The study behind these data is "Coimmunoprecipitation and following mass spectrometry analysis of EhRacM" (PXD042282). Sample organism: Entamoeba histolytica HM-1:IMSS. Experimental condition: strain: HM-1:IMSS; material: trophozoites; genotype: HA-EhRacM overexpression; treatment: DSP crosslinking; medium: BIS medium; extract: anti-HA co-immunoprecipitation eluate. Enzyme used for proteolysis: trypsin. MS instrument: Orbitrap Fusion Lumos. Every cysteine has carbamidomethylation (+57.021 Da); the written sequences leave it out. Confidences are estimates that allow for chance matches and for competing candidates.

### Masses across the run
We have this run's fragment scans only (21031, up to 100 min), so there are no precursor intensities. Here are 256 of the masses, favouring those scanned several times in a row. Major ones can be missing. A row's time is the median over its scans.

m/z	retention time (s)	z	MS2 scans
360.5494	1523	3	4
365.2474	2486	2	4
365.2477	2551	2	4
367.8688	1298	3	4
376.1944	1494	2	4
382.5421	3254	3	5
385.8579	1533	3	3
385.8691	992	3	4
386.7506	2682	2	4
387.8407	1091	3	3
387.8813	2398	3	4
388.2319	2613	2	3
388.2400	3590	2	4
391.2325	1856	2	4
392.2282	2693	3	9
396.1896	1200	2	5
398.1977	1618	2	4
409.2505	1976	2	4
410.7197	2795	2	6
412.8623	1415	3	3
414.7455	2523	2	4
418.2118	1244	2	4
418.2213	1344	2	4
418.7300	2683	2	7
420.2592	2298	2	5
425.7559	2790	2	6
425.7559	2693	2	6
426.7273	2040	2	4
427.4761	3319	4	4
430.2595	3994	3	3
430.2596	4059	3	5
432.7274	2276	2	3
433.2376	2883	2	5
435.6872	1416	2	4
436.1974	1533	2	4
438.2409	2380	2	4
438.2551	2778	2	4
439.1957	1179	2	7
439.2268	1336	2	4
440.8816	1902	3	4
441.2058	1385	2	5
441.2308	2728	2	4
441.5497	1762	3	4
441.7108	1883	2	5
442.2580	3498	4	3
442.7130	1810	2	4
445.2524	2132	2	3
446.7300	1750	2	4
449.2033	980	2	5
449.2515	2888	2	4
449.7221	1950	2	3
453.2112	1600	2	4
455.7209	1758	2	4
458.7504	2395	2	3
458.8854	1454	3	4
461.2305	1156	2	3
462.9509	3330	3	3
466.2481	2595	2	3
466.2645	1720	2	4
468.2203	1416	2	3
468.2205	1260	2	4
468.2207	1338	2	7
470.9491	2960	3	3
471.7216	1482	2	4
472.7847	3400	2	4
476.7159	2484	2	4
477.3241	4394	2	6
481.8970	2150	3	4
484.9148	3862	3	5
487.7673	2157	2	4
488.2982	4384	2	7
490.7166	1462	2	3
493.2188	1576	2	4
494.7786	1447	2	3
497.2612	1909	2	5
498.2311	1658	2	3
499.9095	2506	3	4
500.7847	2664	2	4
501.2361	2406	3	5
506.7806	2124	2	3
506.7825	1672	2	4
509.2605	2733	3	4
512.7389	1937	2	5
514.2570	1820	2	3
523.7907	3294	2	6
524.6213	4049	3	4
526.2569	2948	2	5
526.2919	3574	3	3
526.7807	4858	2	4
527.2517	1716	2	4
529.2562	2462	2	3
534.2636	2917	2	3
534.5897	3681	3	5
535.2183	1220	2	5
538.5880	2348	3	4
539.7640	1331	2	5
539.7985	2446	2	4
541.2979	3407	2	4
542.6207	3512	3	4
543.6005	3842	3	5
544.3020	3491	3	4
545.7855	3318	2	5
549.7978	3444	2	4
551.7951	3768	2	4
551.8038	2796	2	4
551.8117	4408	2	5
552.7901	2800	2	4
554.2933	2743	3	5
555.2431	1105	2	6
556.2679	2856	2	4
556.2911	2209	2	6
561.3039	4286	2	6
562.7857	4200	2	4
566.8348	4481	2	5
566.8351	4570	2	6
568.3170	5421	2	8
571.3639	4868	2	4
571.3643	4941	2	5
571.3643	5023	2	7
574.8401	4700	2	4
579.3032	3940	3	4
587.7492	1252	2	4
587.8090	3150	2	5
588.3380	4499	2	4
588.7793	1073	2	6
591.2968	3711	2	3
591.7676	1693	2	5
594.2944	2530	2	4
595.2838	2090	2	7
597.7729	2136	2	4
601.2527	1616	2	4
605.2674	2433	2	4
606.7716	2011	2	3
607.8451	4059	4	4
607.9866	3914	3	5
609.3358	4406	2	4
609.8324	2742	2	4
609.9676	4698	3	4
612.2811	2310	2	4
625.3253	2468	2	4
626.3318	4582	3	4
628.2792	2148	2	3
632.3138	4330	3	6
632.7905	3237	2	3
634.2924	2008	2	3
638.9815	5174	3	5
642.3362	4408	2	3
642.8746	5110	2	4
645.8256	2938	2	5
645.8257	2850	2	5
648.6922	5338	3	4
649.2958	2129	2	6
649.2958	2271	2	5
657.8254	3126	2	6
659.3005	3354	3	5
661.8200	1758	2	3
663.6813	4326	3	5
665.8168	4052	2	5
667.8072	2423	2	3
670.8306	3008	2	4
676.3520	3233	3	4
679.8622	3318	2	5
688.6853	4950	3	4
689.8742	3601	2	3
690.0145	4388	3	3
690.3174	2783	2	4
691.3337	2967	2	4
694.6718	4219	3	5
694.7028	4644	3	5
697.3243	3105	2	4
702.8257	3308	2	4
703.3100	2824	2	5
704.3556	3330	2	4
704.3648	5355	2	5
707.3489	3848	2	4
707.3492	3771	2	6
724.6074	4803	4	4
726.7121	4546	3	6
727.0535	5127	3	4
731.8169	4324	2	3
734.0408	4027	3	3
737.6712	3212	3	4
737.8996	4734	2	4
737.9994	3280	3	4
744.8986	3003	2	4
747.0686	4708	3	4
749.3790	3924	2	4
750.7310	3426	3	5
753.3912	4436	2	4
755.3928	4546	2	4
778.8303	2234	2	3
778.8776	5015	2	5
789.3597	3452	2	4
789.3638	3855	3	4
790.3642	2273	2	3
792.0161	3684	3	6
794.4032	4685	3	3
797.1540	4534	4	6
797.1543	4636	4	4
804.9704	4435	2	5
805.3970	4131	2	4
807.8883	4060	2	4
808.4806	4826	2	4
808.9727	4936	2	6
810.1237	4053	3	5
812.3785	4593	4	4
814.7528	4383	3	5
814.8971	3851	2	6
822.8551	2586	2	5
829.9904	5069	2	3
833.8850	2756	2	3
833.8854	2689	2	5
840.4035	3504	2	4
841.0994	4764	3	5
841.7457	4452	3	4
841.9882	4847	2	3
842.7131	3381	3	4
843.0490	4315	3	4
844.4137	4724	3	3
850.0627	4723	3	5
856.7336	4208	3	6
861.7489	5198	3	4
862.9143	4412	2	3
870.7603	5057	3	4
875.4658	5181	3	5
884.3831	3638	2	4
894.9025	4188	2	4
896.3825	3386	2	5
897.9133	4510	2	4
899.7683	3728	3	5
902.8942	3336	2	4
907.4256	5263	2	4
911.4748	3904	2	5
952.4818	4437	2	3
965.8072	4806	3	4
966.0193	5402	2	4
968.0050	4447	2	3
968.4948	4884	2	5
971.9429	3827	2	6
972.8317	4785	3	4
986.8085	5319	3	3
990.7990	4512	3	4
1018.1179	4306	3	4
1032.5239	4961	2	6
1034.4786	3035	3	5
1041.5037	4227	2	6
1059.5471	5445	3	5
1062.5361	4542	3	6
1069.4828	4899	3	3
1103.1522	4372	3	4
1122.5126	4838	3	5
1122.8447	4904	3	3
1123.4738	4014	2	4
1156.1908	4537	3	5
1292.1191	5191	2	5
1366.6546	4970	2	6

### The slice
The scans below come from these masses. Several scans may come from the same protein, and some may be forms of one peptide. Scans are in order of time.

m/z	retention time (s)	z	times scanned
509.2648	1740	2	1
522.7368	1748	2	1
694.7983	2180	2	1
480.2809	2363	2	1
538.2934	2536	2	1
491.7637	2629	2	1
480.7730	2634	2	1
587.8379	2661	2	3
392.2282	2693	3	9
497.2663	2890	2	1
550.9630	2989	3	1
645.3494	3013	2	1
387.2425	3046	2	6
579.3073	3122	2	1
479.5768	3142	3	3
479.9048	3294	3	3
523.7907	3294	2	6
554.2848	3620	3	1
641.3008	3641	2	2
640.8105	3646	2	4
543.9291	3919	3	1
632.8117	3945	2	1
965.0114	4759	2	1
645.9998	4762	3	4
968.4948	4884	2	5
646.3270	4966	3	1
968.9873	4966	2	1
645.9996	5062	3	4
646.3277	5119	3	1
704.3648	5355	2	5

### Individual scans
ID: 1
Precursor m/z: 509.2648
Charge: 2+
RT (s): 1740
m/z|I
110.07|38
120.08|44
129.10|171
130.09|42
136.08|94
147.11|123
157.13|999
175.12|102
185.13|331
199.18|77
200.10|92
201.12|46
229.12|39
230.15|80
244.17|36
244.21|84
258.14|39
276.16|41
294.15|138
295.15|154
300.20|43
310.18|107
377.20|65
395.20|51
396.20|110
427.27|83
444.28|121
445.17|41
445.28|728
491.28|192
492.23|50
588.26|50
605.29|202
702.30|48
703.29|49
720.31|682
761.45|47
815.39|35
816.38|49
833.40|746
Identified fragments: y1 +K = 147.11 | y2 +E = 276.16 | y3 +T = 377.20 | y5 +NN = 605.29 | y6 +D = 720.31 | y7 +I = 833.40 | b2 +AL = 185.13 | y1-H2O = 129.10 | y1-NH3 = 130.09 | y2-H2O = 258.14 | y5-NH3 = 588.26 | y6-H2O = 702.30 | y6-NH3 = 703.29 | y7-H2O = 815.39 | y7-NH3 = 816.38 | a2 = 157.13 | int(ID-CO) = 201.12 | int(ID) = 229.12 | int(DNNT) = 445.17
Candidate: ALIDNNTEK 99%
Protein: von willebrand factor type a domain containing protein (EHI_187800, B1N4G2)

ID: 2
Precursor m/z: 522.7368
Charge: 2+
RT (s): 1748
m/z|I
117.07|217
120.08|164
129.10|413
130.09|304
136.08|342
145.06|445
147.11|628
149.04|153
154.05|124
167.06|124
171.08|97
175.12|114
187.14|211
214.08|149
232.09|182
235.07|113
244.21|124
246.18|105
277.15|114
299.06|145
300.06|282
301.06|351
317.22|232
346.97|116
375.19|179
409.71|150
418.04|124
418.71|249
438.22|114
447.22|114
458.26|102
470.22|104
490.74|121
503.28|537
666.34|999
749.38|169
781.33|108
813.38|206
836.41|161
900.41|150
Identified fragments: y1 +K = 147.11 | y3 +GI = 317.22 | y5 +GE = 503.28 | y6 +Y = 666.34 | y7 +M[Oxidation] = 813.38 | y8 +S = 900.41 | b2 +SG = 145.06 | b3 +S = 232.09 | y1-H2O = 129.10 | y1-NH3 = 130.09 | y7-CH4SO = 749.38 | y8-CH4SO = 836.41 | y9-H2O 2+ = 470.22 | b3-H2O = 214.08 | a2 = 117.07 | p-CH4SO 2+ = 490.74 | int(SM[Oxidation]) = 235.07 | imm. Y = 136.08
Candidate: SGSM[Oxidation]YGEGIK 99%
Protein: von willebrand factor type a domain containing protein (EHI_187800, B1N4G2)

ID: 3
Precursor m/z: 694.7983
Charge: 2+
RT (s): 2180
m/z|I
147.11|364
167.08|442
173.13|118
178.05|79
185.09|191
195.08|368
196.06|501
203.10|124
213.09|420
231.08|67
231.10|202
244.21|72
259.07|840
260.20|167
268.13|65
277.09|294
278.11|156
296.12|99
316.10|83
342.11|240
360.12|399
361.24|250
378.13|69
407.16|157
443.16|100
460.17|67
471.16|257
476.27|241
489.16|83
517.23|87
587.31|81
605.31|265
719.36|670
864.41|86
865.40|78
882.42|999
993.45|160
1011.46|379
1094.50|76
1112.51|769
Identified fragments: y1 +K = 147.11 | y2 +L = 260.20 | y3 +T = 361.24 | y4 +D = 476.27 | y5 +E = 605.31 | y6 +N = 719.36 | y7 +Y = 882.42 | y8 +E = 1011.46 | y9 +T = 1112.51 | b2 +EM[Oxidation] = 277.09 | b3 +T = 378.13 | y5-H2O = 587.31 | y7-H2O = 864.41 | y7-NH3 = 865.40 | y8-H2O = 993.45 | y9-H2O = 1094.50 | b2-CH4SO = 213.09 | b2-H2O = 259.07 | b3-H2O = 360.12 | b4-H2O = 489.16 | int(TE-CO) = 203.10 | int(TE) = 231.10 | int(YN) = 278.11 | int(EYN) = 407.16 | int(NEDT) = 460.17
Candidate: EM[Oxidation]TEYNEDTLK 99%
Protein: von willebrand factor type a domain containing protein (EHI_187800, B1N4G2)

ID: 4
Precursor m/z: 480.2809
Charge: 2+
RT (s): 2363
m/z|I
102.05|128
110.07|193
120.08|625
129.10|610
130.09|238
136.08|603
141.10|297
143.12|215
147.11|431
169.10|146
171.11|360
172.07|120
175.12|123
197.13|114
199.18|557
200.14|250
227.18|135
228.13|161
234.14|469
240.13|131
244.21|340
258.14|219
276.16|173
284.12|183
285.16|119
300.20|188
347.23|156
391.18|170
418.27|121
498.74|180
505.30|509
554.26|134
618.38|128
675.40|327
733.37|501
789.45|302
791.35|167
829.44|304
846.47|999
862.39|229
Identified fragments: y1 +K = 147.11 | y2 +S = 234.14 | y3 +I = 347.23 | y4 +A = 418.27 | y5 +S = 505.30 | y6 +I = 618.38 | y7 +G = 675.40 | y8 +N = 789.45 | y9 +G = 846.47 | b2 +IG = 171.11 | b3 +N = 285.16 | y1-H2O = 129.10 | y1-NH3 = 130.09 | y9-NH3 = 829.44 | a2 = 143.12 | int(GN) = 172.07 | int(GIS-H2O) = 240.13 | int(GIS) = 258.14
Candidate: IGNGISAISK 99%
Protein: von willebrand factor type a domain containing protein (EHI_187800, B1N4G2)

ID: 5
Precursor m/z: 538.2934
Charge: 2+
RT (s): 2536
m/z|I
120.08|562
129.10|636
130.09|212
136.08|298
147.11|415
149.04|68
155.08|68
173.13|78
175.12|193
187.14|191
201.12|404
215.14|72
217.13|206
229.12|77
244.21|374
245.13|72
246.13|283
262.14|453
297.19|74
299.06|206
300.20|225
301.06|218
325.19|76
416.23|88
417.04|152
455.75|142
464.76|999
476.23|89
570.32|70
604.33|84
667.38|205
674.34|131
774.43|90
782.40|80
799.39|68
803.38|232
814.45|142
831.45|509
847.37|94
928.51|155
Identified fragments: y1 +K = 147.11 | y2 +D = 262.14 | y4 +VD = 476.23 | y5 +K = 604.33 | y7 +GI = 774.43 | y8 +G = 831.45 | y8 2+ = 416.23 | y9 +P = 928.51 | y9 2+ = 464.76 | b2 +FP = 245.13 | b8 = 814.45 | y1-H2O = 129.10 | y1-NH3 = 130.09 | y9-H2O 2+ = 455.75 | a2 = 217.13 | int(PG) = 155.08 | int(PGGI) = 325.19 | imm. F = 120.08
Candidate: FPGGIKVDDK 99%
Protein: Grainin 2 (EHI_167310, A0A8U0WPU5)

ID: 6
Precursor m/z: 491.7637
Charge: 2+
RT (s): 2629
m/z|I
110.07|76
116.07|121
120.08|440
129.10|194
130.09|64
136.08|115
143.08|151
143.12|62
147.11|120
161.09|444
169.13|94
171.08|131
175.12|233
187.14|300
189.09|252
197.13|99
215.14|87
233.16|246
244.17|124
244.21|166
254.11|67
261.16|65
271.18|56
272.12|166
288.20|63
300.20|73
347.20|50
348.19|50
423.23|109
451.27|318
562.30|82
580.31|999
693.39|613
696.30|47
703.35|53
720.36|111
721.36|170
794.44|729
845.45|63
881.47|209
Identified fragments: y1 +R = 175.12 | y2 +I = 288.20 | y3 +Y = 451.27 | y4 +E = 580.31 | y5 +I = 693.39 | y5 2+ = 347.20 | y6 +T = 794.44 | y7 +S = 881.47 | b2 +TS = 189.09 | y2-NH3 = 271.18 | y4-H2O = 562.30 | b2-H2O = 171.08 | b3-H2O = 272.12 | a2 = 161.09 | int(TI-CO) = 187.14 | int(TI-H2O) = 197.13 | int(TI) = 215.14 | imm. Y = 136.08
Candidate: TSTIEYIR 99%
Protein: von willebrand factor type a domain containing protein (EHI_187800, B1N4G2)

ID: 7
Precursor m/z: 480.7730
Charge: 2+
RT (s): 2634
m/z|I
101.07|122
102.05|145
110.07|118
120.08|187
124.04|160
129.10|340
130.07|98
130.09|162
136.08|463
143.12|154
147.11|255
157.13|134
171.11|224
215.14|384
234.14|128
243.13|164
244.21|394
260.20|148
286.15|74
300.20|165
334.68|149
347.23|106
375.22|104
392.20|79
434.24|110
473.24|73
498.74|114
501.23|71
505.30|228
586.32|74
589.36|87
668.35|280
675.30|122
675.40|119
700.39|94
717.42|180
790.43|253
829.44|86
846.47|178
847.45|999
Relative to scan 4, the neutral mass is about 0.98 Da heavier. Recurring here: scan 4's b2, y1, y2, y3, y5 and y7. Shifted by that mass: that scan's y8 to 790.43, y9 to 847.45.
Identified fragments: y1 +K = 147.11 | y2 +S = 234.14 | y3 +I = 347.23 | y5 +SA = 505.30 | y7 +GI = 675.40 | y8 +N[Deamidated] = 790.43 | y9 +G = 847.45 | b2 +IG = 171.11 | y1-H2O = 129.10 | y1-NH3 = 130.09 | y9-H2O = 829.44 | a2 = 143.12
Candidate: IGN[Deamidated]GISAISK 99%
Protein: von willebrand factor type a domain containing protein (EHI_187800, B1N4G2)

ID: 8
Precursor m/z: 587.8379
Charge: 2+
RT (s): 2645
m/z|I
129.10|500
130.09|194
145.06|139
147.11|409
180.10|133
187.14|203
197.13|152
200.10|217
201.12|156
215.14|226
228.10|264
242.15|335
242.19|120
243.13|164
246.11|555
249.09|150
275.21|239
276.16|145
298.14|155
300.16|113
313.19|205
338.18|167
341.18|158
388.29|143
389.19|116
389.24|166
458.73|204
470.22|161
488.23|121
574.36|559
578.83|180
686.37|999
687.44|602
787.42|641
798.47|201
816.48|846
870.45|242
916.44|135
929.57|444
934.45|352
Identified fragments: y1 +K = 147.11 | y2 +K = 275.21 | y3 +L = 388.29 | y5 +GE = 574.36 | y6 +I = 687.44 | y7 +E = 816.48 | y8 +L = 929.57 | b2 +SG = 145.06 | b3 +T = 246.11 | b5 +LE = 488.23 | y1-H2O = 129.10 | y1-NH3 = 130.09 | y7-H2O = 798.47 | b3-H2O = 228.10 | b4-H2O = 341.18 | b5-H2O = 470.22 | p-H2O 2+ = 578.83 | int(TL-CO) = 187.14 | int(TL-H2O) = 197.13 | int(TL) = 215.14 | int(LK) = 242.19 | int(LE) = 243.13 | int(EIG) = 300.16
Candidate: SGTLEIGELKK 99%
Protein: Grainin 2 (EHI_167310, A0A8U0WPU5)
Likely co-fragmented peptide: AGLM[Oxidation]TPAEIEK, charge 2, m/z 588.30; its peaks: b3 = 242.15 | y2 = 276.16 | b4 = 389.19 | y3 = 389.24 | y6 = 686.37 | y7 = 787.42 | y8 = 934.45

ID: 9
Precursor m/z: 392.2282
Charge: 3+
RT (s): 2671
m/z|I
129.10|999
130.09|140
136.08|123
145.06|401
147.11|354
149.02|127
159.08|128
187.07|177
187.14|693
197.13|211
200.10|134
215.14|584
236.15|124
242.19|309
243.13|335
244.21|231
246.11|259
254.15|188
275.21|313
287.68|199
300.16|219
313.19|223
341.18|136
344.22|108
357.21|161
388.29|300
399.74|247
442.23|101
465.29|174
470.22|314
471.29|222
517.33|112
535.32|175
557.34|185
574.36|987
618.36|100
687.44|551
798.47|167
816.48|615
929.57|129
The same neutral mass as scan 8, at another charge and at about the same time. The peaks in common include scan 8's b3, y1, y2, y3, y5, y6, y7 and y8.
Identified fragments: y1 +K = 147.11 | y2 +K = 275.21 | y3 +L = 388.29 | y4 +E = 517.33 | y5 +G = 574.36 | y5 2+ = 287.68 | y6 +I = 687.44 | y6 2+ = 344.22 | y7 +E = 816.48 | y8 +L = 929.57 | y8 2+ = 465.29 | b2 +SG = 145.06 | b3 +T = 246.11 | y1-H2O = 129.10 | y1-NH3 = 130.09 | y7-H2O = 798.47 | y7-H2O 2+ = 399.74 | y10-H2O 2+ = 535.32 | b4-H2O = 341.18 | b5-H2O = 470.22 | int(GT) = 159.08 | int(GE) = 187.07 | int(TL-CO) = 187.14 | int(TL-H2O) = 197.13 | int(TL) = 215.14 | int(LK) = 242.19 | int(LE) = 243.13 | int(EIG) = 300.16
Candidate: SGTLEIGELKK 99%
Protein: Grainin 2 (EHI_167310, A0A8U0WPU5)

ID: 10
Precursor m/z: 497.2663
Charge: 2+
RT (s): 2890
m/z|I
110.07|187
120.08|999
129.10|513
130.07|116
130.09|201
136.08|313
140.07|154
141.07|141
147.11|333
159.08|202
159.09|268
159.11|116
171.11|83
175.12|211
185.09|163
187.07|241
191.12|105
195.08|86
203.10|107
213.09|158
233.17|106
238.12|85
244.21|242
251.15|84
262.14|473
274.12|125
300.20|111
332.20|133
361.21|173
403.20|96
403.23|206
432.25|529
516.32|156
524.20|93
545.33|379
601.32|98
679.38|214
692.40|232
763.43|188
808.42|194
Identified fragments: y1 +K = 147.11 | y2 +D = 262.14 | y3 +V = 361.21 | y4 +A = 432.25 | y5 +I = 545.33 | y6 +F = 692.40 | y7 +A = 763.43 | y1-H2O = 129.10 | y1-NH3 = 130.09 | b2-H2O = 213.09 | a2 = 203.10 | int(AV) = 171.11 | int(AFI) = 332.20 | imm. F = 120.08
Candidate: ETAFIAVDK 99%
Protein: von willebrand factor type a domain containing protein (EHI_187800, B1N4G2)
Likely co-fragmented peptide: GEEYLLDR, charge 2, m/z 497.75; its peaks: y1 = 175.12 | b2 = 187.07 | y3 = 403.23 | y4 = 516.32 | y5 = 679.38 | y6 = 808.42

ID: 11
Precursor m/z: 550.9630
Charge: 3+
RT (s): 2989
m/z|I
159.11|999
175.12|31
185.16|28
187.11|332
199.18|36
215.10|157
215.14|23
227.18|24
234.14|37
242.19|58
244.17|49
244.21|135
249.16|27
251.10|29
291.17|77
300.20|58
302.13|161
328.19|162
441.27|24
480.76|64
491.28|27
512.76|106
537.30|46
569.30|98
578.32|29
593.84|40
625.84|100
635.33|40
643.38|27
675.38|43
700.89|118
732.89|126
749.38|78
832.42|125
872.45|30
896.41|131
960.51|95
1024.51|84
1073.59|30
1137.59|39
Identified fragments: y2 +SK = 234.14 | y3 +G = 291.17 | y5 +SL = 491.28 | y6 +S = 578.32 | y7 +G = 635.33 | y8 +N = 749.38 | y9 +M[Oxidation] = 896.41 | y10 +K = 1024.51 | y10 2+ = 512.76 | y11 +L = 1137.59 | y11 2+ = 569.30 | y12 2+ +L = 625.84 | y13 2+ +V = 675.38 | y14 2+ +D = 732.89 | b2 +SV = 187.11 | b3 +D = 302.13 | y9-CH4SO = 832.42 | y10-CH4SO = 960.51 | y10-CH4SO 2+ = 480.76 | y11-CH4SO = 1073.59 | y11-CH4SO 2+ = 537.30 | y12-CH4SO 2+ = 593.84 | y13-CH4SO 2+ = 643.38 | y14-CH4SO 2+ = 700.89 | a2 = 159.11 | int(LL-CO) = 199.18 | int(VD) = 215.10 | int(LL) = 227.18 | int(LK) = 242.19 | int(DVL) = 328.19 | int(DVLL) = 441.27
Candidate: SVDVLLKM[Oxidation]NGSSLGSK 99%
Protein: Grainin 2 (EHI_167310, A0A8U0WPU5)

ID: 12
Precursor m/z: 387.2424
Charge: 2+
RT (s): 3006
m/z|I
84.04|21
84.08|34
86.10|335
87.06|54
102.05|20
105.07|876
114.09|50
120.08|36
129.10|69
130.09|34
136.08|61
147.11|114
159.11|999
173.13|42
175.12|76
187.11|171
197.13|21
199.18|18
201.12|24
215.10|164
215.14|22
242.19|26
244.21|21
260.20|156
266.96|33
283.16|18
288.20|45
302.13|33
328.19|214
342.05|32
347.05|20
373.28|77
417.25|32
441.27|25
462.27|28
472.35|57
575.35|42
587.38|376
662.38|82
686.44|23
Against scan 11, this peptide measures about 877.40 Da lighter. Shared peaks include scan 11's b2 and b3. Shifted by that mass: that scan's y10 to 147.11 (y1 here), y11 to 260.20 (y2 here).
Identified fragments: y1 +K = 147.11 | y2 +L = 260.20 | y3 +L = 373.28 | y4 +V = 472.35 | y5 +D = 587.38 | y6 +V = 686.44 | b2 +SV = 187.11 | b3 +D = 302.13 | y1-H2O = 129.10 | y1-NH3 = 130.09 | y2-H2O = 242.19 | a2 = 159.11 | int(VD) = 215.10 | int(DVL) = 328.19 | int(DVLL) = 441.27 | imm. K-NH3 = 84.08 | imm. L/I = 86.10
Candidate: SVDVLLK 99%
Protein: Grainin 2 (EHI_167310, A0A8U0WPU5)

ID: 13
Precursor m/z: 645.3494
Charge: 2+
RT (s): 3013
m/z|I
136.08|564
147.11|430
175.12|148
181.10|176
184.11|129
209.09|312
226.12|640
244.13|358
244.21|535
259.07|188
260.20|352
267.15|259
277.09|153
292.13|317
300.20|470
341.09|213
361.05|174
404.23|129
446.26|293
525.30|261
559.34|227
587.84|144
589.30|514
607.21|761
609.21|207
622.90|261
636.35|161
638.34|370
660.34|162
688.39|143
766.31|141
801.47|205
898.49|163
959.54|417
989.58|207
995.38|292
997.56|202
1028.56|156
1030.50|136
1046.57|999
Identified fragments: y1 +K = 147.11 | y2 +L = 260.20 | y4 +GE = 446.26 | y5 +I = 559.34 | y6 +E = 688.39 | y7 +L = 801.47 | y9 +GT = 959.54 | y10 +S = 1046.57 | y11 2+ +K = 587.84 | b2 +DK = 244.13 | b10 = 1030.50 | y10-H2O = 1028.56 | b2-H2O = 226.12 | p-H2O 2+ = 636.35
Candidate: DKSGTLEIGELK 99%
Protein: Grainin 2 (EHI_167310, A0A8U0WPU5)
Likely co-fragmented peptide: YQVFLPHTAGR, charge 2, m/z 644.84; its peaks: y1 = 175.12 | b2 = 292.13 | y4 = 404.23 | y6 = 638.34 | y8 = 898.49 | y9 = 997.56

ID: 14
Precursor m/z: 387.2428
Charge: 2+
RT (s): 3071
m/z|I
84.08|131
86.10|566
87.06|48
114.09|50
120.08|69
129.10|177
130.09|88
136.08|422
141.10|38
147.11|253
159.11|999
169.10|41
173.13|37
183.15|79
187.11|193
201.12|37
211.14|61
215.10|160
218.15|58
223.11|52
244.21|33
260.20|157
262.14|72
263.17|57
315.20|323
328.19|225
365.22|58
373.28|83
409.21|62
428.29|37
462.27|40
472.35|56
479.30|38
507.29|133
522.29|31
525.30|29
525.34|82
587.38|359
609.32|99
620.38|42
Same precursor as scan 12. Shared peaks include that scan's b2, y1, y2, y3, y4 and y5.
Identified fragments: y1 +K = 147.11 | y2 +L = 260.20 | y3 +L = 373.28 | y4 +V = 472.35 | y5 +D = 587.38 | b2 +SV = 187.11 | y1-H2O = 129.10 | y1-NH3 = 130.09 | b2-H2O = 169.10 | a2 = 159.11 | int(VD) = 215.10 | int(DVL) = 328.19 | imm. K-NH3 = 84.08 | imm. L/I = 86.10
Candidate: SVDVLLK 99%
Protein: Grainin 2 (EHI_167310, A0A8U0WPU5)

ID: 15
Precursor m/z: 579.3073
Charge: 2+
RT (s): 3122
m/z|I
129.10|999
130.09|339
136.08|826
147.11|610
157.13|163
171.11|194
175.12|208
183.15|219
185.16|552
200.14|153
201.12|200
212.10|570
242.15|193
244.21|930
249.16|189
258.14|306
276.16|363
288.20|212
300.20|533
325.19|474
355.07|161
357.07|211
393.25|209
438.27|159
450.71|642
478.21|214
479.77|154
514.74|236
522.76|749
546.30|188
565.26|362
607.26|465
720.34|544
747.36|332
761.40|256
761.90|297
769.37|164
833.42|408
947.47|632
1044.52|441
Identified fragments: y1 +K = 147.11 | y2 +E = 276.16 | y4 +SD = 478.21 | y5 +E = 607.26 | y6 +I = 720.34 | y7 +L = 833.42 | y8 +N = 947.47 | y9 +P = 1044.52 | y9 2+ = 522.76 | b3 +IPN = 325.19 | b4 +L = 438.27 | y1-H2O = 129.10 | y1-NH3 = 130.09 | y2-H2O = 258.14 | a2 = 183.15
Candidate: IPNLIESDEK 99%
Protein: von willebrand factor type a domain containing protein (EHI_187800, B1N4G2)

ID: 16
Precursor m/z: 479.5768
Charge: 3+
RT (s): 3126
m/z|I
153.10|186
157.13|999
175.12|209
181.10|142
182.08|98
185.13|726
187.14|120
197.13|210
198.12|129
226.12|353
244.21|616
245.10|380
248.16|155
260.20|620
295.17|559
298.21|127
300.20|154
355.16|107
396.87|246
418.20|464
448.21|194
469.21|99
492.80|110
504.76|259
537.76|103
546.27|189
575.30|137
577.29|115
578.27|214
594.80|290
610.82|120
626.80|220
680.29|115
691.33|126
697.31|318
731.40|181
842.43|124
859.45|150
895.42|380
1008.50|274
Identified fragments: y1 +R = 175.12 | y4 +CNK = 577.29 | y5 +N = 691.33 | y7 +GF = 895.42 | y7 2+ = 448.21 | y8 +L = 1008.50 | y8 2+ = 504.76 | y9 2+ +M[Oxidation] = 578.27 | y10 2+ +P = 626.80 | y10 3+ = 418.20 | b2 +AL = 185.13 | y9-CH4SO 2+ = 546.27 | y10-CH4SO 2+ = 594.80 | b8-H2O = 842.43 | a2 = 157.13
Candidate: ALPM[Oxidation]LGFNCNKR 99%
Protein: Grainin 2 (EHI_167310, A0A8U0WPU5)

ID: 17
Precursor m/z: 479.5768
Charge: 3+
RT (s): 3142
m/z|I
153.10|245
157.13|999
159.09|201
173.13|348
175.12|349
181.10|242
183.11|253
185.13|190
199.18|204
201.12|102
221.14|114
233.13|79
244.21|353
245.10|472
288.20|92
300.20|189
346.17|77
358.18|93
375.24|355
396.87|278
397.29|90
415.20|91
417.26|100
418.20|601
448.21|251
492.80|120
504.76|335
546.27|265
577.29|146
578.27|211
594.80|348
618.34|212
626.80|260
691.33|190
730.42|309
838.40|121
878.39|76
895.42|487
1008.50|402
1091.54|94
The same precursor as scan 16 and at about the same time. Shared peaks include scan 16's y5, y7, y7 2+, y8, y8 2+, y9 2+, y10 2+ and y10 3+.
Identified fragments: y1 +R = 175.12 | y3 +NK = 417.26 | y4 +C = 577.29 | y5 +N = 691.33 | y5 2+ = 346.17 | y6 +F = 838.40 | y7 +G = 895.42 | y7 2+ = 448.21 | y8 +L = 1008.50 | y8 2+ = 504.76 | y9 2+ +M[Oxidation] = 578.27 | y10 2+ +P = 626.80 | y10 3+ = 418.20 | b2 +AL = 185.13 | y7-NH3 = 878.39 | y9-CH4SO = 1091.54 | y9-CH4SO 2+ = 546.27 | y10-CH4SO 2+ = 594.80 | a2 = 157.13 | int(PM[Oxidation]) = 245.10 | int(LPM[Oxidation]) = 358.18 | int(PM[Oxidation]LG) = 415.20
Candidate: ALPM[Oxidation]LGFNCNKR 99%
Protein: Grainin 2 (EHI_167310, A0A8U0WPU5)

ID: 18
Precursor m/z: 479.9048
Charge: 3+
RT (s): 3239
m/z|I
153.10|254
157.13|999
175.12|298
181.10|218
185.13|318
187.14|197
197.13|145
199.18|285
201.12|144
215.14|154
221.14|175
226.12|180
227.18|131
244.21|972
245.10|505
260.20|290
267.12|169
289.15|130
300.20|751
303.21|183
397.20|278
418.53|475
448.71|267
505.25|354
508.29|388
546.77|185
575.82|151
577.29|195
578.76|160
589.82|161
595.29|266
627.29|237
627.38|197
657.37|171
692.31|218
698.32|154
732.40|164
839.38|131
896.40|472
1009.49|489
Relative to scan 16, the neutral mass is about 0.98 Da heavier. The peaks in common include that scan's b2, y1 and y4. Shifted by that mass, divided by the ion's charge: that scan's y5 to 692.31, y7 to 896.40, y7 2+ to 448.71, y8 to 1009.49, y8 2+ to 505.25.
Identified fragments: y1 +R = 175.12 | y2 +K = 303.21 | y4 +CN = 577.29 | y4 2+ = 289.15 | y5 +N[Deamidated] = 692.31 | y6 +F = 839.38 | y7 +G = 896.40 | y7 2+ = 448.71 | y8 +L = 1009.49 | y8 2+ = 505.25 | y9 2+ +M[Oxidation] = 578.76 | y10 2+ +P = 627.29 | y10 3+ = 418.53 | b2 +AL = 185.13 | y9-CH4SO 2+ = 546.77 | y10-CH4SO 2+ = 595.29 | a2 = 157.13
Candidate: ALPM[Oxidation]LGFN[Deamidated]CNKR 98%
Protein: Grainin 2 (EHI_167310, A0A8U0WPU5)

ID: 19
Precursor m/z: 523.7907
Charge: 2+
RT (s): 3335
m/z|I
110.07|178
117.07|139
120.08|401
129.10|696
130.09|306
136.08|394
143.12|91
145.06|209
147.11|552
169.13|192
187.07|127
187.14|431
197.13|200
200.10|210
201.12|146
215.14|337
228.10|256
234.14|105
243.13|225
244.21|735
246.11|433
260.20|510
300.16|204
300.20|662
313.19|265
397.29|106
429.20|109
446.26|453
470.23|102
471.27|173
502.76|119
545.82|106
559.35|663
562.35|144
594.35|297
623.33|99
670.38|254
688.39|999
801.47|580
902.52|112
Against scan 8, the neutral mass is about 128.09 Da lighter. The peaks in common include scan 8's b2, b3 and y1. Shifted by that mass: scan 8's y3 to 260.20 (y2 here), y5 to 446.26 (y4 here), y6 to 559.35 (y5 here), y7 to 688.39 (y6 here), y8 to 801.47 (y7 here).
Identified fragments: y1 +K = 147.11 | y2 +L = 260.20 | y4 +GE = 446.26 | y5 +I = 559.35 | y6 +E = 688.39 | y7 +L = 801.47 | y8 +T = 902.52 | b2 +SG = 145.06 | b3 +T = 246.11 | y1-H2O = 129.10 | y1-NH3 = 130.09 | y6-H2O = 670.38 | y9-H2O 2+ = 471.27 | b3-H2O = 228.10 | b5-H2O = 470.23 | a2 = 117.07 | int(GE) = 187.07 | int(TL-CO) = 187.14 | int(TL-H2O) = 197.13 | int(TL) = 215.14 | int(LE) = 243.13 | int(EIG) = 300.16 | int(EIGE) = 429.20
Candidate: SGTLEIGELK 99%
Protein: Grainin 2 (EHI_167310, A0A8U0WPU5)

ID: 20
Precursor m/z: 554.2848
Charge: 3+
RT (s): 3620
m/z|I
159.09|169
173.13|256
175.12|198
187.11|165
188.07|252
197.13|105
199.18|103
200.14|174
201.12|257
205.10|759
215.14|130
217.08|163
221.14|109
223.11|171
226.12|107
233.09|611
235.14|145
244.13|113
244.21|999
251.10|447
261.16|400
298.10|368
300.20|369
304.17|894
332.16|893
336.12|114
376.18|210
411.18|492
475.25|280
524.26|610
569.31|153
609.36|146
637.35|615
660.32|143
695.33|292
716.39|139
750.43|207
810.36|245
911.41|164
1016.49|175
Identified fragments: y2 +NK = 261.16 | y3 +D = 376.18 | y4 +V = 475.25 | y6 +GY = 695.33 | y7 +D = 810.36 | y8 +T = 911.41 | b2 +CH = 298.10 | b3 +I = 411.18 | b4 +I = 524.26 | b5 +L = 637.35 | b6 +L = 750.43 | y2-NH3 = 244.13 | a5 = 609.36 | int(DGY) = 336.12
Candidate: CHIILLTDGYVDNK 99%
Protein: von willebrand factor type a domain containing protein (EHI_187800, B1N4G2)

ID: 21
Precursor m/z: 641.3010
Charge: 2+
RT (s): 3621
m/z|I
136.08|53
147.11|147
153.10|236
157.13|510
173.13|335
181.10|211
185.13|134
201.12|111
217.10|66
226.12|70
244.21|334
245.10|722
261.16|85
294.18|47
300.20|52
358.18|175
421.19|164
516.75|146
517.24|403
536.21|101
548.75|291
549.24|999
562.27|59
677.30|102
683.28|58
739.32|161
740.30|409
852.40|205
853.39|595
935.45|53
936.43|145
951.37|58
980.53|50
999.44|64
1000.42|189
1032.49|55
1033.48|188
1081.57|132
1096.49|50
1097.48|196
Against scan 18, the neutral mass is about 156.11 Da lighter. The peaks in common include that scan's b2. Moved by the same mass: scan 18's y2 to 147.11 (y1 here), y4 to 421.19 (y3 here), y5 to 536.21 (y4 here), y6 to 683.28 (y5 here), y7 to 740.30 (y6 here).
Identified fragments: y1 +K = 147.11 | y2 +N = 261.16 | y3 +C = 421.19 | y4 +N[Deamidated] = 536.21 | y5 +F = 683.28 | y6 +G = 740.30 | y7 +L = 853.39 | y8 +M[Oxidation] = 1000.42 | y9 +P = 1097.48 | y9 2+ = 549.24 | b2 +AL = 185.13 | y8-CH4SO = 936.43 | y9-CH4SO = 1033.48 | y9-CH4SO 2+ = 517.24 | a2 = 157.13 | int(PM[Oxidation]-CO) = 217.10 | int(PM[Oxidation]) = 245.10 | int(LPM[Oxidation]) = 358.18 | int(PM[Oxidation]LGF) = 562.27 | int(PM[Oxidation]LGFN[Deamidated]) = 677.30
Candidate: ALPM[Oxidation]LGFN[Deamidated]CNK 99%
Protein: Grainin 2 (EHI_167310, A0A8U0WPU5)

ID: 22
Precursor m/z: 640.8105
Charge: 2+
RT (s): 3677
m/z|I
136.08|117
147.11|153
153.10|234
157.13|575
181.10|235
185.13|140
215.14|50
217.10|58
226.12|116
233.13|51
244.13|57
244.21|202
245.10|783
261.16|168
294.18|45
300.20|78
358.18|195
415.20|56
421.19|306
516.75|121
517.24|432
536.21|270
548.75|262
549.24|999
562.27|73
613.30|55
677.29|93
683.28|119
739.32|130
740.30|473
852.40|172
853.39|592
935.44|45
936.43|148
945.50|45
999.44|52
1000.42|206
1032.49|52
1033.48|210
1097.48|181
Relative to scan 21, this peptide measures about 0.98 Da lighter. The peaks in common include that scan's b2, y1, y2 and y3. Moved by the same mass, divided by the ion's charge: that scan's y6 to 739.32, y7 to 852.40, y8 to 999.44, y9 2+ to 548.75.
Identified fragments: y1 +K = 147.11 | y2 +N = 261.16 | y3 +C = 421.19 | y6 +GFN = 739.32 | y7 +L = 852.40 | y8 +M[Oxidation] = 999.44 | y9 2+ +P = 548.75 | b2 +AL = 185.13 | y2-NH3 = 244.13 | y8-CH4SO = 935.44 | y9-CH4SO = 1032.49 | y9-CH4SO 2+ = 516.75 | a2 = 157.13 | int(LPM[Oxidation]) = 358.18 | int(PM[Oxidation]LG) = 415.20 | int(PM[Oxidation]LGF) = 562.27
Candidate: ALPM[Oxidation]LGFNCNK 99%
Protein: Grainin 2 (EHI_167310, A0A8U0WPU5)

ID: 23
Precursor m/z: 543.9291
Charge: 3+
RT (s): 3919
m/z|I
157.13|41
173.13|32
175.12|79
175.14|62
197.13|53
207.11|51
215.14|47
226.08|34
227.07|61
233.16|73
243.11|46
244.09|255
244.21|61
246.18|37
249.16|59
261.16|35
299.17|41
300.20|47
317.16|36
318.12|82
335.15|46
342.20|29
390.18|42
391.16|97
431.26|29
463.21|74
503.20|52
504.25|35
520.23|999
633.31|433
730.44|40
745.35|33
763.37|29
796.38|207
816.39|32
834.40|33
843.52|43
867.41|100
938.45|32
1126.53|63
Identified fragments: y1 +R = 175.12 | y2 +C = 335.15 | y3 +Q = 463.21 | y4 +G = 520.23 | y5 +L = 633.31 | y5 2+ = 317.16 | y6 +Y = 796.38 | y7 +A = 867.41 | y8 +A = 938.45 | y10 +ST = 1126.53 | b2 +N[Deamidated]Q = 244.09 | b3 +F = 391.16 | b4 +I = 504.25 | b7 +STA = 763.37 | b8 +A = 834.40 | y2-NH3 = 318.12 | y4-NH3 = 503.20 | y6-NH3 2+ = 390.18 | b2-H2O = 226.08 | b2-NH3 = 227.07 | b7-H2O = 745.35 | b8-H2O = 816.39 | int(FI-CO) = 233.16 | int(FI) = 261.16 | int(LGQ) = 299.17
Candidate: N[Deamidated]QFISTAAYLGQCR 95%
Protein: Grainin 2 (EHI_167310, A0A8U0WPU5)

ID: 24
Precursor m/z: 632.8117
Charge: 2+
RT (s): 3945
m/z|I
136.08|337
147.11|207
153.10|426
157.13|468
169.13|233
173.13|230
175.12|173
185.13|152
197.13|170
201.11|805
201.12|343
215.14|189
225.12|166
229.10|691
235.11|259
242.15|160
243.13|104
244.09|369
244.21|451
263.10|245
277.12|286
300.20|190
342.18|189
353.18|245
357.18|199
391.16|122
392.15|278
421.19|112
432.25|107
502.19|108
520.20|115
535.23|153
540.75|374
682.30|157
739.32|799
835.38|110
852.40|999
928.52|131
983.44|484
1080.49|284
Relative to scan 22, the neutral mass is about 16.00 Da lighter. Recurring here: that scan's b2, y1, y3, y6 and y7. Shifted by that mass, divided by the ion's charge: scan 22's y8 to 983.44, y9 2+ to 540.75.
Identified fragments: y1 +K = 147.11 | y3 +CN = 421.19 | y4 +N = 535.23 | y5 +F = 682.30 | y6 +G = 739.32 | y7 +L = 852.40 | y8 +M = 983.44 | y9 +P = 1080.49 | y9 2+ = 540.75 | b2 +AL = 185.13 | y7-NH3 = 835.38 | a2 = 157.13 | int(LPM) = 342.18
Candidate: ALPMLGFNCNK 99%
Protein: Grainin 2 (EHI_167310, A0A8U0WPU5)

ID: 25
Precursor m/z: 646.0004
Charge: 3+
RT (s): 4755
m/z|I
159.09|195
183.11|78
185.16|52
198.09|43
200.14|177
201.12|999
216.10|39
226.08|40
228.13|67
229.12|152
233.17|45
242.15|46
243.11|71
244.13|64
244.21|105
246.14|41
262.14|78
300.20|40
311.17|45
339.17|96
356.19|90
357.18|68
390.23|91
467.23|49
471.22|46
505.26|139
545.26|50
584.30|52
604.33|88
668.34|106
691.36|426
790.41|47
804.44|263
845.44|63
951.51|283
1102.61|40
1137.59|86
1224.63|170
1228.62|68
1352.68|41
Identified fragments: y2 +DK = 262.14 | y3 +K = 390.23 | y4 +D = 505.26 | y5 +V = 604.33 | y6 +S = 691.36 | y7 +I = 804.44 | y8 +F = 951.51 | y9 +W = 1137.59 | y10 +S = 1224.63 | y11 +Q = 1352.68 | y13 2+ +NL = 790.41 | b2 +DL = 229.12 | b3 +Q = 357.18 | b4 +N = 471.22 | b5 +L = 584.30 | y2-H2O = 244.13 | y11-NH3 2+ = 668.34 | y14-H2O 2+ = 845.44 | b3-H2O = 339.17 | a2 = 201.12 | int(QS-H2O) = 198.09 | int(NL-CO) = 200.14 | int(QS) = 216.10 | int(NL) = 228.13 | int(LQ) = 242.15 | int(QN) = 243.11 | int(LQN) = 356.19 | imm. W = 159.09
Candidate: DLQNLQSWFISVDKDK 99%
Protein: Grainin 2 (EHI_167310, A0A8U0WPU5)

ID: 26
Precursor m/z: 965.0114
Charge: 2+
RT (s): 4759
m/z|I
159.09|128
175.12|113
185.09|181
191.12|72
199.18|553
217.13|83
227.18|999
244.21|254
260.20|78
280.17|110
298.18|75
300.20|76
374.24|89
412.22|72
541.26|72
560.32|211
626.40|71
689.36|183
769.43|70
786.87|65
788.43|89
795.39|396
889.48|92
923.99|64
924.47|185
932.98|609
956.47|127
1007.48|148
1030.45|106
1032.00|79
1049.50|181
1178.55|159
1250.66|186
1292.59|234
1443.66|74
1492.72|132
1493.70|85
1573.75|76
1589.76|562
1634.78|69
Identified fragments: y2 +IK = 260.20 | y3 +N = 374.24 | y4 +W = 560.32 | y5 +E = 689.36 | y6 +V = 788.43 | y7 +T = 889.48 | y8 +C = 1049.50 | y9 +E = 1178.55 | y10 +N = 1292.59 | y12 +SI = 1492.72 | y13 +P = 1589.76 | y13 2+ = 795.39 | b2 +IL = 227.18 | y13-NH3 2+ = 786.87 | a2 = 199.18 | int(PS) = 185.09 | int(IPS-H2O) = 280.17 | int(IPS) = 298.18 | int(PSIN) = 412.22 | int(PSINE) = 541.26 | imm. W = 159.09
Candidate: ILIPSINECTVEWNIK 99%
Protein: von willebrand factor type a domain containing protein (EHI_187800, B1N4G2)

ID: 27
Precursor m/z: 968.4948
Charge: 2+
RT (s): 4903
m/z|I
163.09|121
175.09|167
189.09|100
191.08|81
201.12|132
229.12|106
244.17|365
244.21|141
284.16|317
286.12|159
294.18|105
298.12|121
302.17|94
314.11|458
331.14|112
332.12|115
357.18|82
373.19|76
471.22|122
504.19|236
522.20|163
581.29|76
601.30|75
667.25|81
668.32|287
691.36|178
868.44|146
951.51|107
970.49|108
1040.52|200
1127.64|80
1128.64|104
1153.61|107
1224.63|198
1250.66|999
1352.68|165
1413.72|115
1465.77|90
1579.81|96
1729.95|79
Same neutral mass as scan 25, at another charge, but 2 min later. The peaks in common include scan 25's b2, b3, b4, y6, y8, y10 and y11.
Identified fragments: y6 = 691.36 | y8 +FI = 951.51 | y10 +SW = 1224.63 | y11 +Q = 1352.68 | y12 +L = 1465.77 | y13 +N = 1579.81 | b2 +DL = 229.12 | b3 +Q = 357.18 | b4 +N = 471.22 | b12-H2O = 1413.72 | a2 = 201.12
Candidate: DLQNLQSWFISVDKDK 90%
Protein: Grainin 2 (EHI_167310, A0A8U0WPU5)

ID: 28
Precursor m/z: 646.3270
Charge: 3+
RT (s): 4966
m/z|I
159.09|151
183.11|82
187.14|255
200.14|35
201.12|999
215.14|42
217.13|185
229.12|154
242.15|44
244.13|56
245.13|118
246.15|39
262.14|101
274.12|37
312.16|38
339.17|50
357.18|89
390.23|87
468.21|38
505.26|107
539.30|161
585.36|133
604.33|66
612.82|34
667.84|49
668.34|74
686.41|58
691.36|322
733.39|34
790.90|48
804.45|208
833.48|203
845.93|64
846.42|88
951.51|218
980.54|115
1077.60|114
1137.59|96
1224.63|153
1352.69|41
Against scan 25, this peptide measures about 0.98 Da heavier. Recurring here: that scan's y4, y5, y6, y7, y8, y9, y10 and y11. Shifted by that mass, divided by the ion's charge: that scan's y13 2+ to 790.90.
Identified fragments: y2 +DK = 262.14 | y3 +K = 390.23 | y4 +D = 505.26 | y5 +V = 604.33 | y6 +S = 691.36 | y7 +I = 804.45 | y8 +F = 951.51 | y9 +W = 1137.59 | y10 +S = 1224.63 | y10 2+ = 612.82 | y11 +Q = 1352.69 | y12 2+ +L = 733.39 | y13 2+ +N[Deamidated] = 790.90 | b2 +DL = 229.12 | b3 +Q = 357.18 | y2-H2O = 244.13 | y11-H2O 2+ = 667.84 | y11-NH3 2+ = 668.34 | y14-H2O 2+ = 845.93 | y14-NH3 2+ = 846.42 | b3-H2O = 339.17 | a2 = 201.12 | int(LQ) = 242.15 | int(SW) = 274.12 | imm. W = 159.09
Candidate: DLQN[Deamidated]LQSWFISVDKDK 98%
Protein: Grainin 2 (EHI_167310, A0A8U0WPU5)

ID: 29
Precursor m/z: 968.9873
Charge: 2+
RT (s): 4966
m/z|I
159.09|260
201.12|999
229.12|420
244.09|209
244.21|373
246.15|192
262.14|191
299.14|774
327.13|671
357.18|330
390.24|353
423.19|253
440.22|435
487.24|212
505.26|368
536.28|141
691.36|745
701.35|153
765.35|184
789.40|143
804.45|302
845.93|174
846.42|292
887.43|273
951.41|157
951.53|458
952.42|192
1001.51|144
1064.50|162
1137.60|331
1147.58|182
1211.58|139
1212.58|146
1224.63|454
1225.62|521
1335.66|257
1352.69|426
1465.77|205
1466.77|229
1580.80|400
The same neutral mass as scan 28, in a different charge state and at about the same time. Recurring here: that scan's y2, y3, y4, y6, y7, y9, y10 and y11.
Identified fragments: y2 +DK = 262.14 | y3 +K = 390.24 | y4 +D = 505.26 | y6 +SV = 691.36 | y7 +I = 804.45 | y9 +WF = 1137.60 | y10 +S = 1224.63 | y11 +Q = 1352.69 | y12 +L = 1465.77 | y13 +N[Deamidated] = 1580.80 | b2 +DL = 229.12 | b3 +Q = 357.18 | y11-NH3 = 1335.66 | y14-H2O 2+ = 845.93 | y14-NH3 2+ = 846.42 | b15-NH3 2+ = 887.43 | a2 = 201.12 | int(QN[Deamidated]) = 244.09 | imm. W = 159.09 | y12 isotope = 1466.77
Candidate: DLQN[Deamidated]LQSWFISVDKDK 98%
Protein: Grainin 2 (EHI_167310, A0A8U0WPU5)

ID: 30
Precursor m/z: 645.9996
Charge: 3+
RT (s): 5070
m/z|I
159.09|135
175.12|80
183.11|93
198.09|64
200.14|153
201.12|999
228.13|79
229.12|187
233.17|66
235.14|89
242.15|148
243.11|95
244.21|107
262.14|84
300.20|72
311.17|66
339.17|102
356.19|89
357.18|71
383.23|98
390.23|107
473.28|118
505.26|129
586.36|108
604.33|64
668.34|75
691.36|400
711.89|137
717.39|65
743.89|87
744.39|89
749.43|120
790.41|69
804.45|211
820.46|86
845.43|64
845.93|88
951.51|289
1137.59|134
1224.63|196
Same neutral mass as scan 27, at another charge, but 3 min later. Shared peaks include that scan's b2, b3, y6, y8 and y10.
Identified fragments: y2 +DK = 262.14 | y3 +K = 390.23 | y4 +D = 505.26 | y5 +V = 604.33 | y6 +S = 691.36 | y7 +I = 804.45 | y8 +F = 951.51 | y9 +W = 1137.59 | y10 +S = 1224.63 | y13 2+ +NLQ = 790.41 | b2 +DL = 229.12 | b3 +Q = 357.18 | y11-NH3 2+ = 668.34 | y14-H2O 2+ = 845.43 | y14-NH3 2+ = 845.93 | b3-H2O = 339.17 | a2 = 201.12 | int(NL-CO) = 200.14 | int(NL) = 228.13 | int(LQ) = 242.15 | int(QN) = 243.11 | int(LQN) = 356.19 | imm. W = 159.09
Candidate: DLQNLQSWFISVDKDK 99%
Protein: Grainin 2 (EHI_167310, A0A8U0WPU5)

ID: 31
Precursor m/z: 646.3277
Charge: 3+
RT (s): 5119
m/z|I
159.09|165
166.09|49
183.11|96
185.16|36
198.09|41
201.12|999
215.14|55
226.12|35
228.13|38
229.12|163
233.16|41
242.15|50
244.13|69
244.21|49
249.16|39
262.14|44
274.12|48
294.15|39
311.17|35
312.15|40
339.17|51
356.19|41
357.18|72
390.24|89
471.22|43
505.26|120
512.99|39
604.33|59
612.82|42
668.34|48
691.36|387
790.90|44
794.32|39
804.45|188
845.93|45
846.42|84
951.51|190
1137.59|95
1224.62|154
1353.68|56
Same neutral mass as scan 29, at another charge, but 3 min later. A modification may sit on another residue here, which would move the fragments between the two sites. Shared peaks include scan 29's b3, y2, y3, y4, y6, y7, y9 and y10.
Identified fragments: y2 +DK = 262.14 | y3 +K = 390.24 | y4 +D = 505.26 | y5 +V = 604.33 | y6 +S = 691.36 | y7 +I = 804.45 | y8 +F = 951.51 | y9 +W = 1137.59 | y10 +S = 1224.62 | y10 2+ = 612.82 | y11 +Q[Deamidated] = 1353.68 | y13 2+ +NL = 790.90 | b2 +DL = 229.12 | b3 +Q = 357.18 | b4 +N = 471.22 | y2-H2O = 244.13 | y11-H2O 2+ = 668.34 | y14-H2O 2+ = 845.93 | y14-NH3 2+ = 846.42 | b3-H2O = 339.17 | a2 = 201.12 | int(NL) = 228.13 | int(LQ) = 242.15 | int(SW) = 274.12 | int(LQN) = 356.19 | imm. W = 159.09
Candidate: DLQNLQ[Deamidated]SWFISVDKDK 90%; or DLQN[Deamidated]LQSWFISVDKDK 10%
The fragments leave the site open.
Protein: Grainin 2 (EHI_167310, A0A8U0WPU5)

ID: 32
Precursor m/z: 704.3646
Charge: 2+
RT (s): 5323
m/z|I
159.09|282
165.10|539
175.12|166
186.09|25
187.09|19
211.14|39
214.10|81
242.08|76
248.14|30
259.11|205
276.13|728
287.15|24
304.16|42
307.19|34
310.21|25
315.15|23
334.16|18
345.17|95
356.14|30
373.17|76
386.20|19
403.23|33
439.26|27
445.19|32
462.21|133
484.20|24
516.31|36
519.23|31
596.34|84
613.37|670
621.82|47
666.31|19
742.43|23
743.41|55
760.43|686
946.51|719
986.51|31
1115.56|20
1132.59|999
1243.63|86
Identified fragments: y1 +R = 175.12 | y2 +E = 304.16 | y3 +V = 403.23 | y4 +L = 516.31 | y5 +P = 613.37 | y5 2+ = 307.19 | y6 +F = 760.43 | y7 +W = 946.51 | y8 +W = 1132.59 | b2 +FQ = 276.13 | b3 +W = 462.21 | y3-NH3 = 386.20 | y5-NH3 = 596.34 | y6-H2O = 742.43 | y6-NH3 = 743.41 | y8-NH3 = 1115.56 | y9-NH3 = 1243.63 | y9-H2O 2+ = 621.82 | b2-NH3 = 259.11 | b3-NH3 = 445.19 | a2 = 248.14 | int(PL) = 211.14 | int(QW-CO) = 287.15 | int(PLV) = 310.21 | int(QW) = 315.15 | int(WF) = 334.16 | int(WW-CO) = 345.17 | int(WW) = 373.17 | int(PLVE) = 439.26 | imm. W = 159.09
Candidate: FQWWFPLVER 99%
Protein: Grainin 2 (EHI_167310, A0A8U0WPU5)

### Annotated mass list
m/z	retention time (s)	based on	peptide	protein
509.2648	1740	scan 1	ALIDNNTEK	von willebrand factor type a domain containing protein (B1N4G2)
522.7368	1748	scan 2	SGSM[Oxidation]YGEGIK	von willebrand factor type a domain containing protein (B1N4G2)
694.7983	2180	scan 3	EM[Oxidation]TEYNEDTLK	von willebrand factor type a domain containing protein (B1N4G2)
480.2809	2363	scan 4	IGNGISAISK	von willebrand factor type a domain containing protein (B1N4G2)
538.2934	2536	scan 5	FPGGIKVDDK	Grainin 2 (A0A8U0WPU5)
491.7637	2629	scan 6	TSTIEYIR	von willebrand factor type a domain containing protein (B1N4G2)
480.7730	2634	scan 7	IGN[Deamidated]GISAISK	von willebrand factor type a domain containing protein (B1N4G2)
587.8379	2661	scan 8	SGTLEIGELKK	Grainin 2 (A0A8U0WPU5)
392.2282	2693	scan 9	SGTLEIGELKK	Grainin 2 (A0A8U0WPU5)
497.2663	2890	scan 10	ETAFIAVDK	von willebrand factor type a domain containing protein (B1N4G2)
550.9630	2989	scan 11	SVDVLLKM[Oxidation]NGSSLGSK	Grainin 2 (A0A8U0WPU5)
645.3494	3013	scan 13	DKSGTLEIGELK	Grainin 2 (A0A8U0WPU5)
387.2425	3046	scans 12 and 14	SVDVLLK	Grainin 2 (A0A8U0WPU5)
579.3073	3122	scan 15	IPNLIESDEK	von willebrand factor type a domain containing protein (B1N4G2)
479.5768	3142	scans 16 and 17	ALPM[Oxidation]LGFNCNKR	Grainin 2 (A0A8U0WPU5)
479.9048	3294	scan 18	ALPM[Oxidation]LGFN[Deamidated]CNKR	Grainin 2 (A0A8U0WPU5)
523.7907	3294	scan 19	SGTLEIGELK	Grainin 2 (A0A8U0WPU5)
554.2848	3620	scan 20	CHIILLTDGYVDNK	von willebrand factor type a domain containing protein (B1N4G2)
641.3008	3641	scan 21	ALPM[Oxidation]LGFN[Deamidated]CNK	Grainin 2 (A0A8U0WPU5)
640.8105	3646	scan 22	ALPM[Oxidation]LGFNCNK	Grainin 2 (A0A8U0WPU5)
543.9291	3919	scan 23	N[Deamidated]QFISTAAYLGQCR	Grainin 2 (A0A8U0WPU5)
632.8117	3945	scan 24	ALPMLGFNCNK	Grainin 2 (A0A8U0WPU5)
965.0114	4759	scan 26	ILIPSINECTVEWNIK	von willebrand factor type a domain containing protein (B1N4G2)
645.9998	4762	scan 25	DLQNLQSWFISVDKDK	Grainin 2 (A0A8U0WPU5)
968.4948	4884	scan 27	DLQNLQSWFISVDKDK	Grainin 2 (A0A8U0WPU5)
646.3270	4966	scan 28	DLQN[Deamidated]LQSWFISVDKDK	Grainin 2 (A0A8U0WPU5)
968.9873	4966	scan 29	DLQN[Deamidated]LQSWFISVDKDK	Grainin 2 (A0A8U0WPU5)
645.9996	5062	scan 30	DLQNLQSWFISVDKDK	Grainin 2 (A0A8U0WPU5)
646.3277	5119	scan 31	DLQNLQ[Deamidated]SWFISVDKDK (site uncertain)	Grainin 2 (A0A8U0WPU5)
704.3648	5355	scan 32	FQWWFPLVER	Grainin 2 (A0A8U0WPU5)

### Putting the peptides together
- Scans 1, 2, 3, 4, 6, 7, 10, 15, 20 and 26: 9 peptides of von willebrand factor type a domain containing protein (EHI_187800, B1N4G2). These scans cover residues 141-150, 221-230, 264-274, 298-328, 356-365, 381-396 and 490-498 of its 508 residues.
- Scans 5, 8, 9, 11, 12, 13, 14, 16, 17, 18, 19, 21, 22, 23, 24, 25, 27, 28, 29, 30, 31 and 32: 11 peptides of Grainin 2 (EHI_167310, A0A8U0WPU5). These scans cover residues 30-39, 44-70, 73-82, 137-164 and 169-182 of its 213 residues.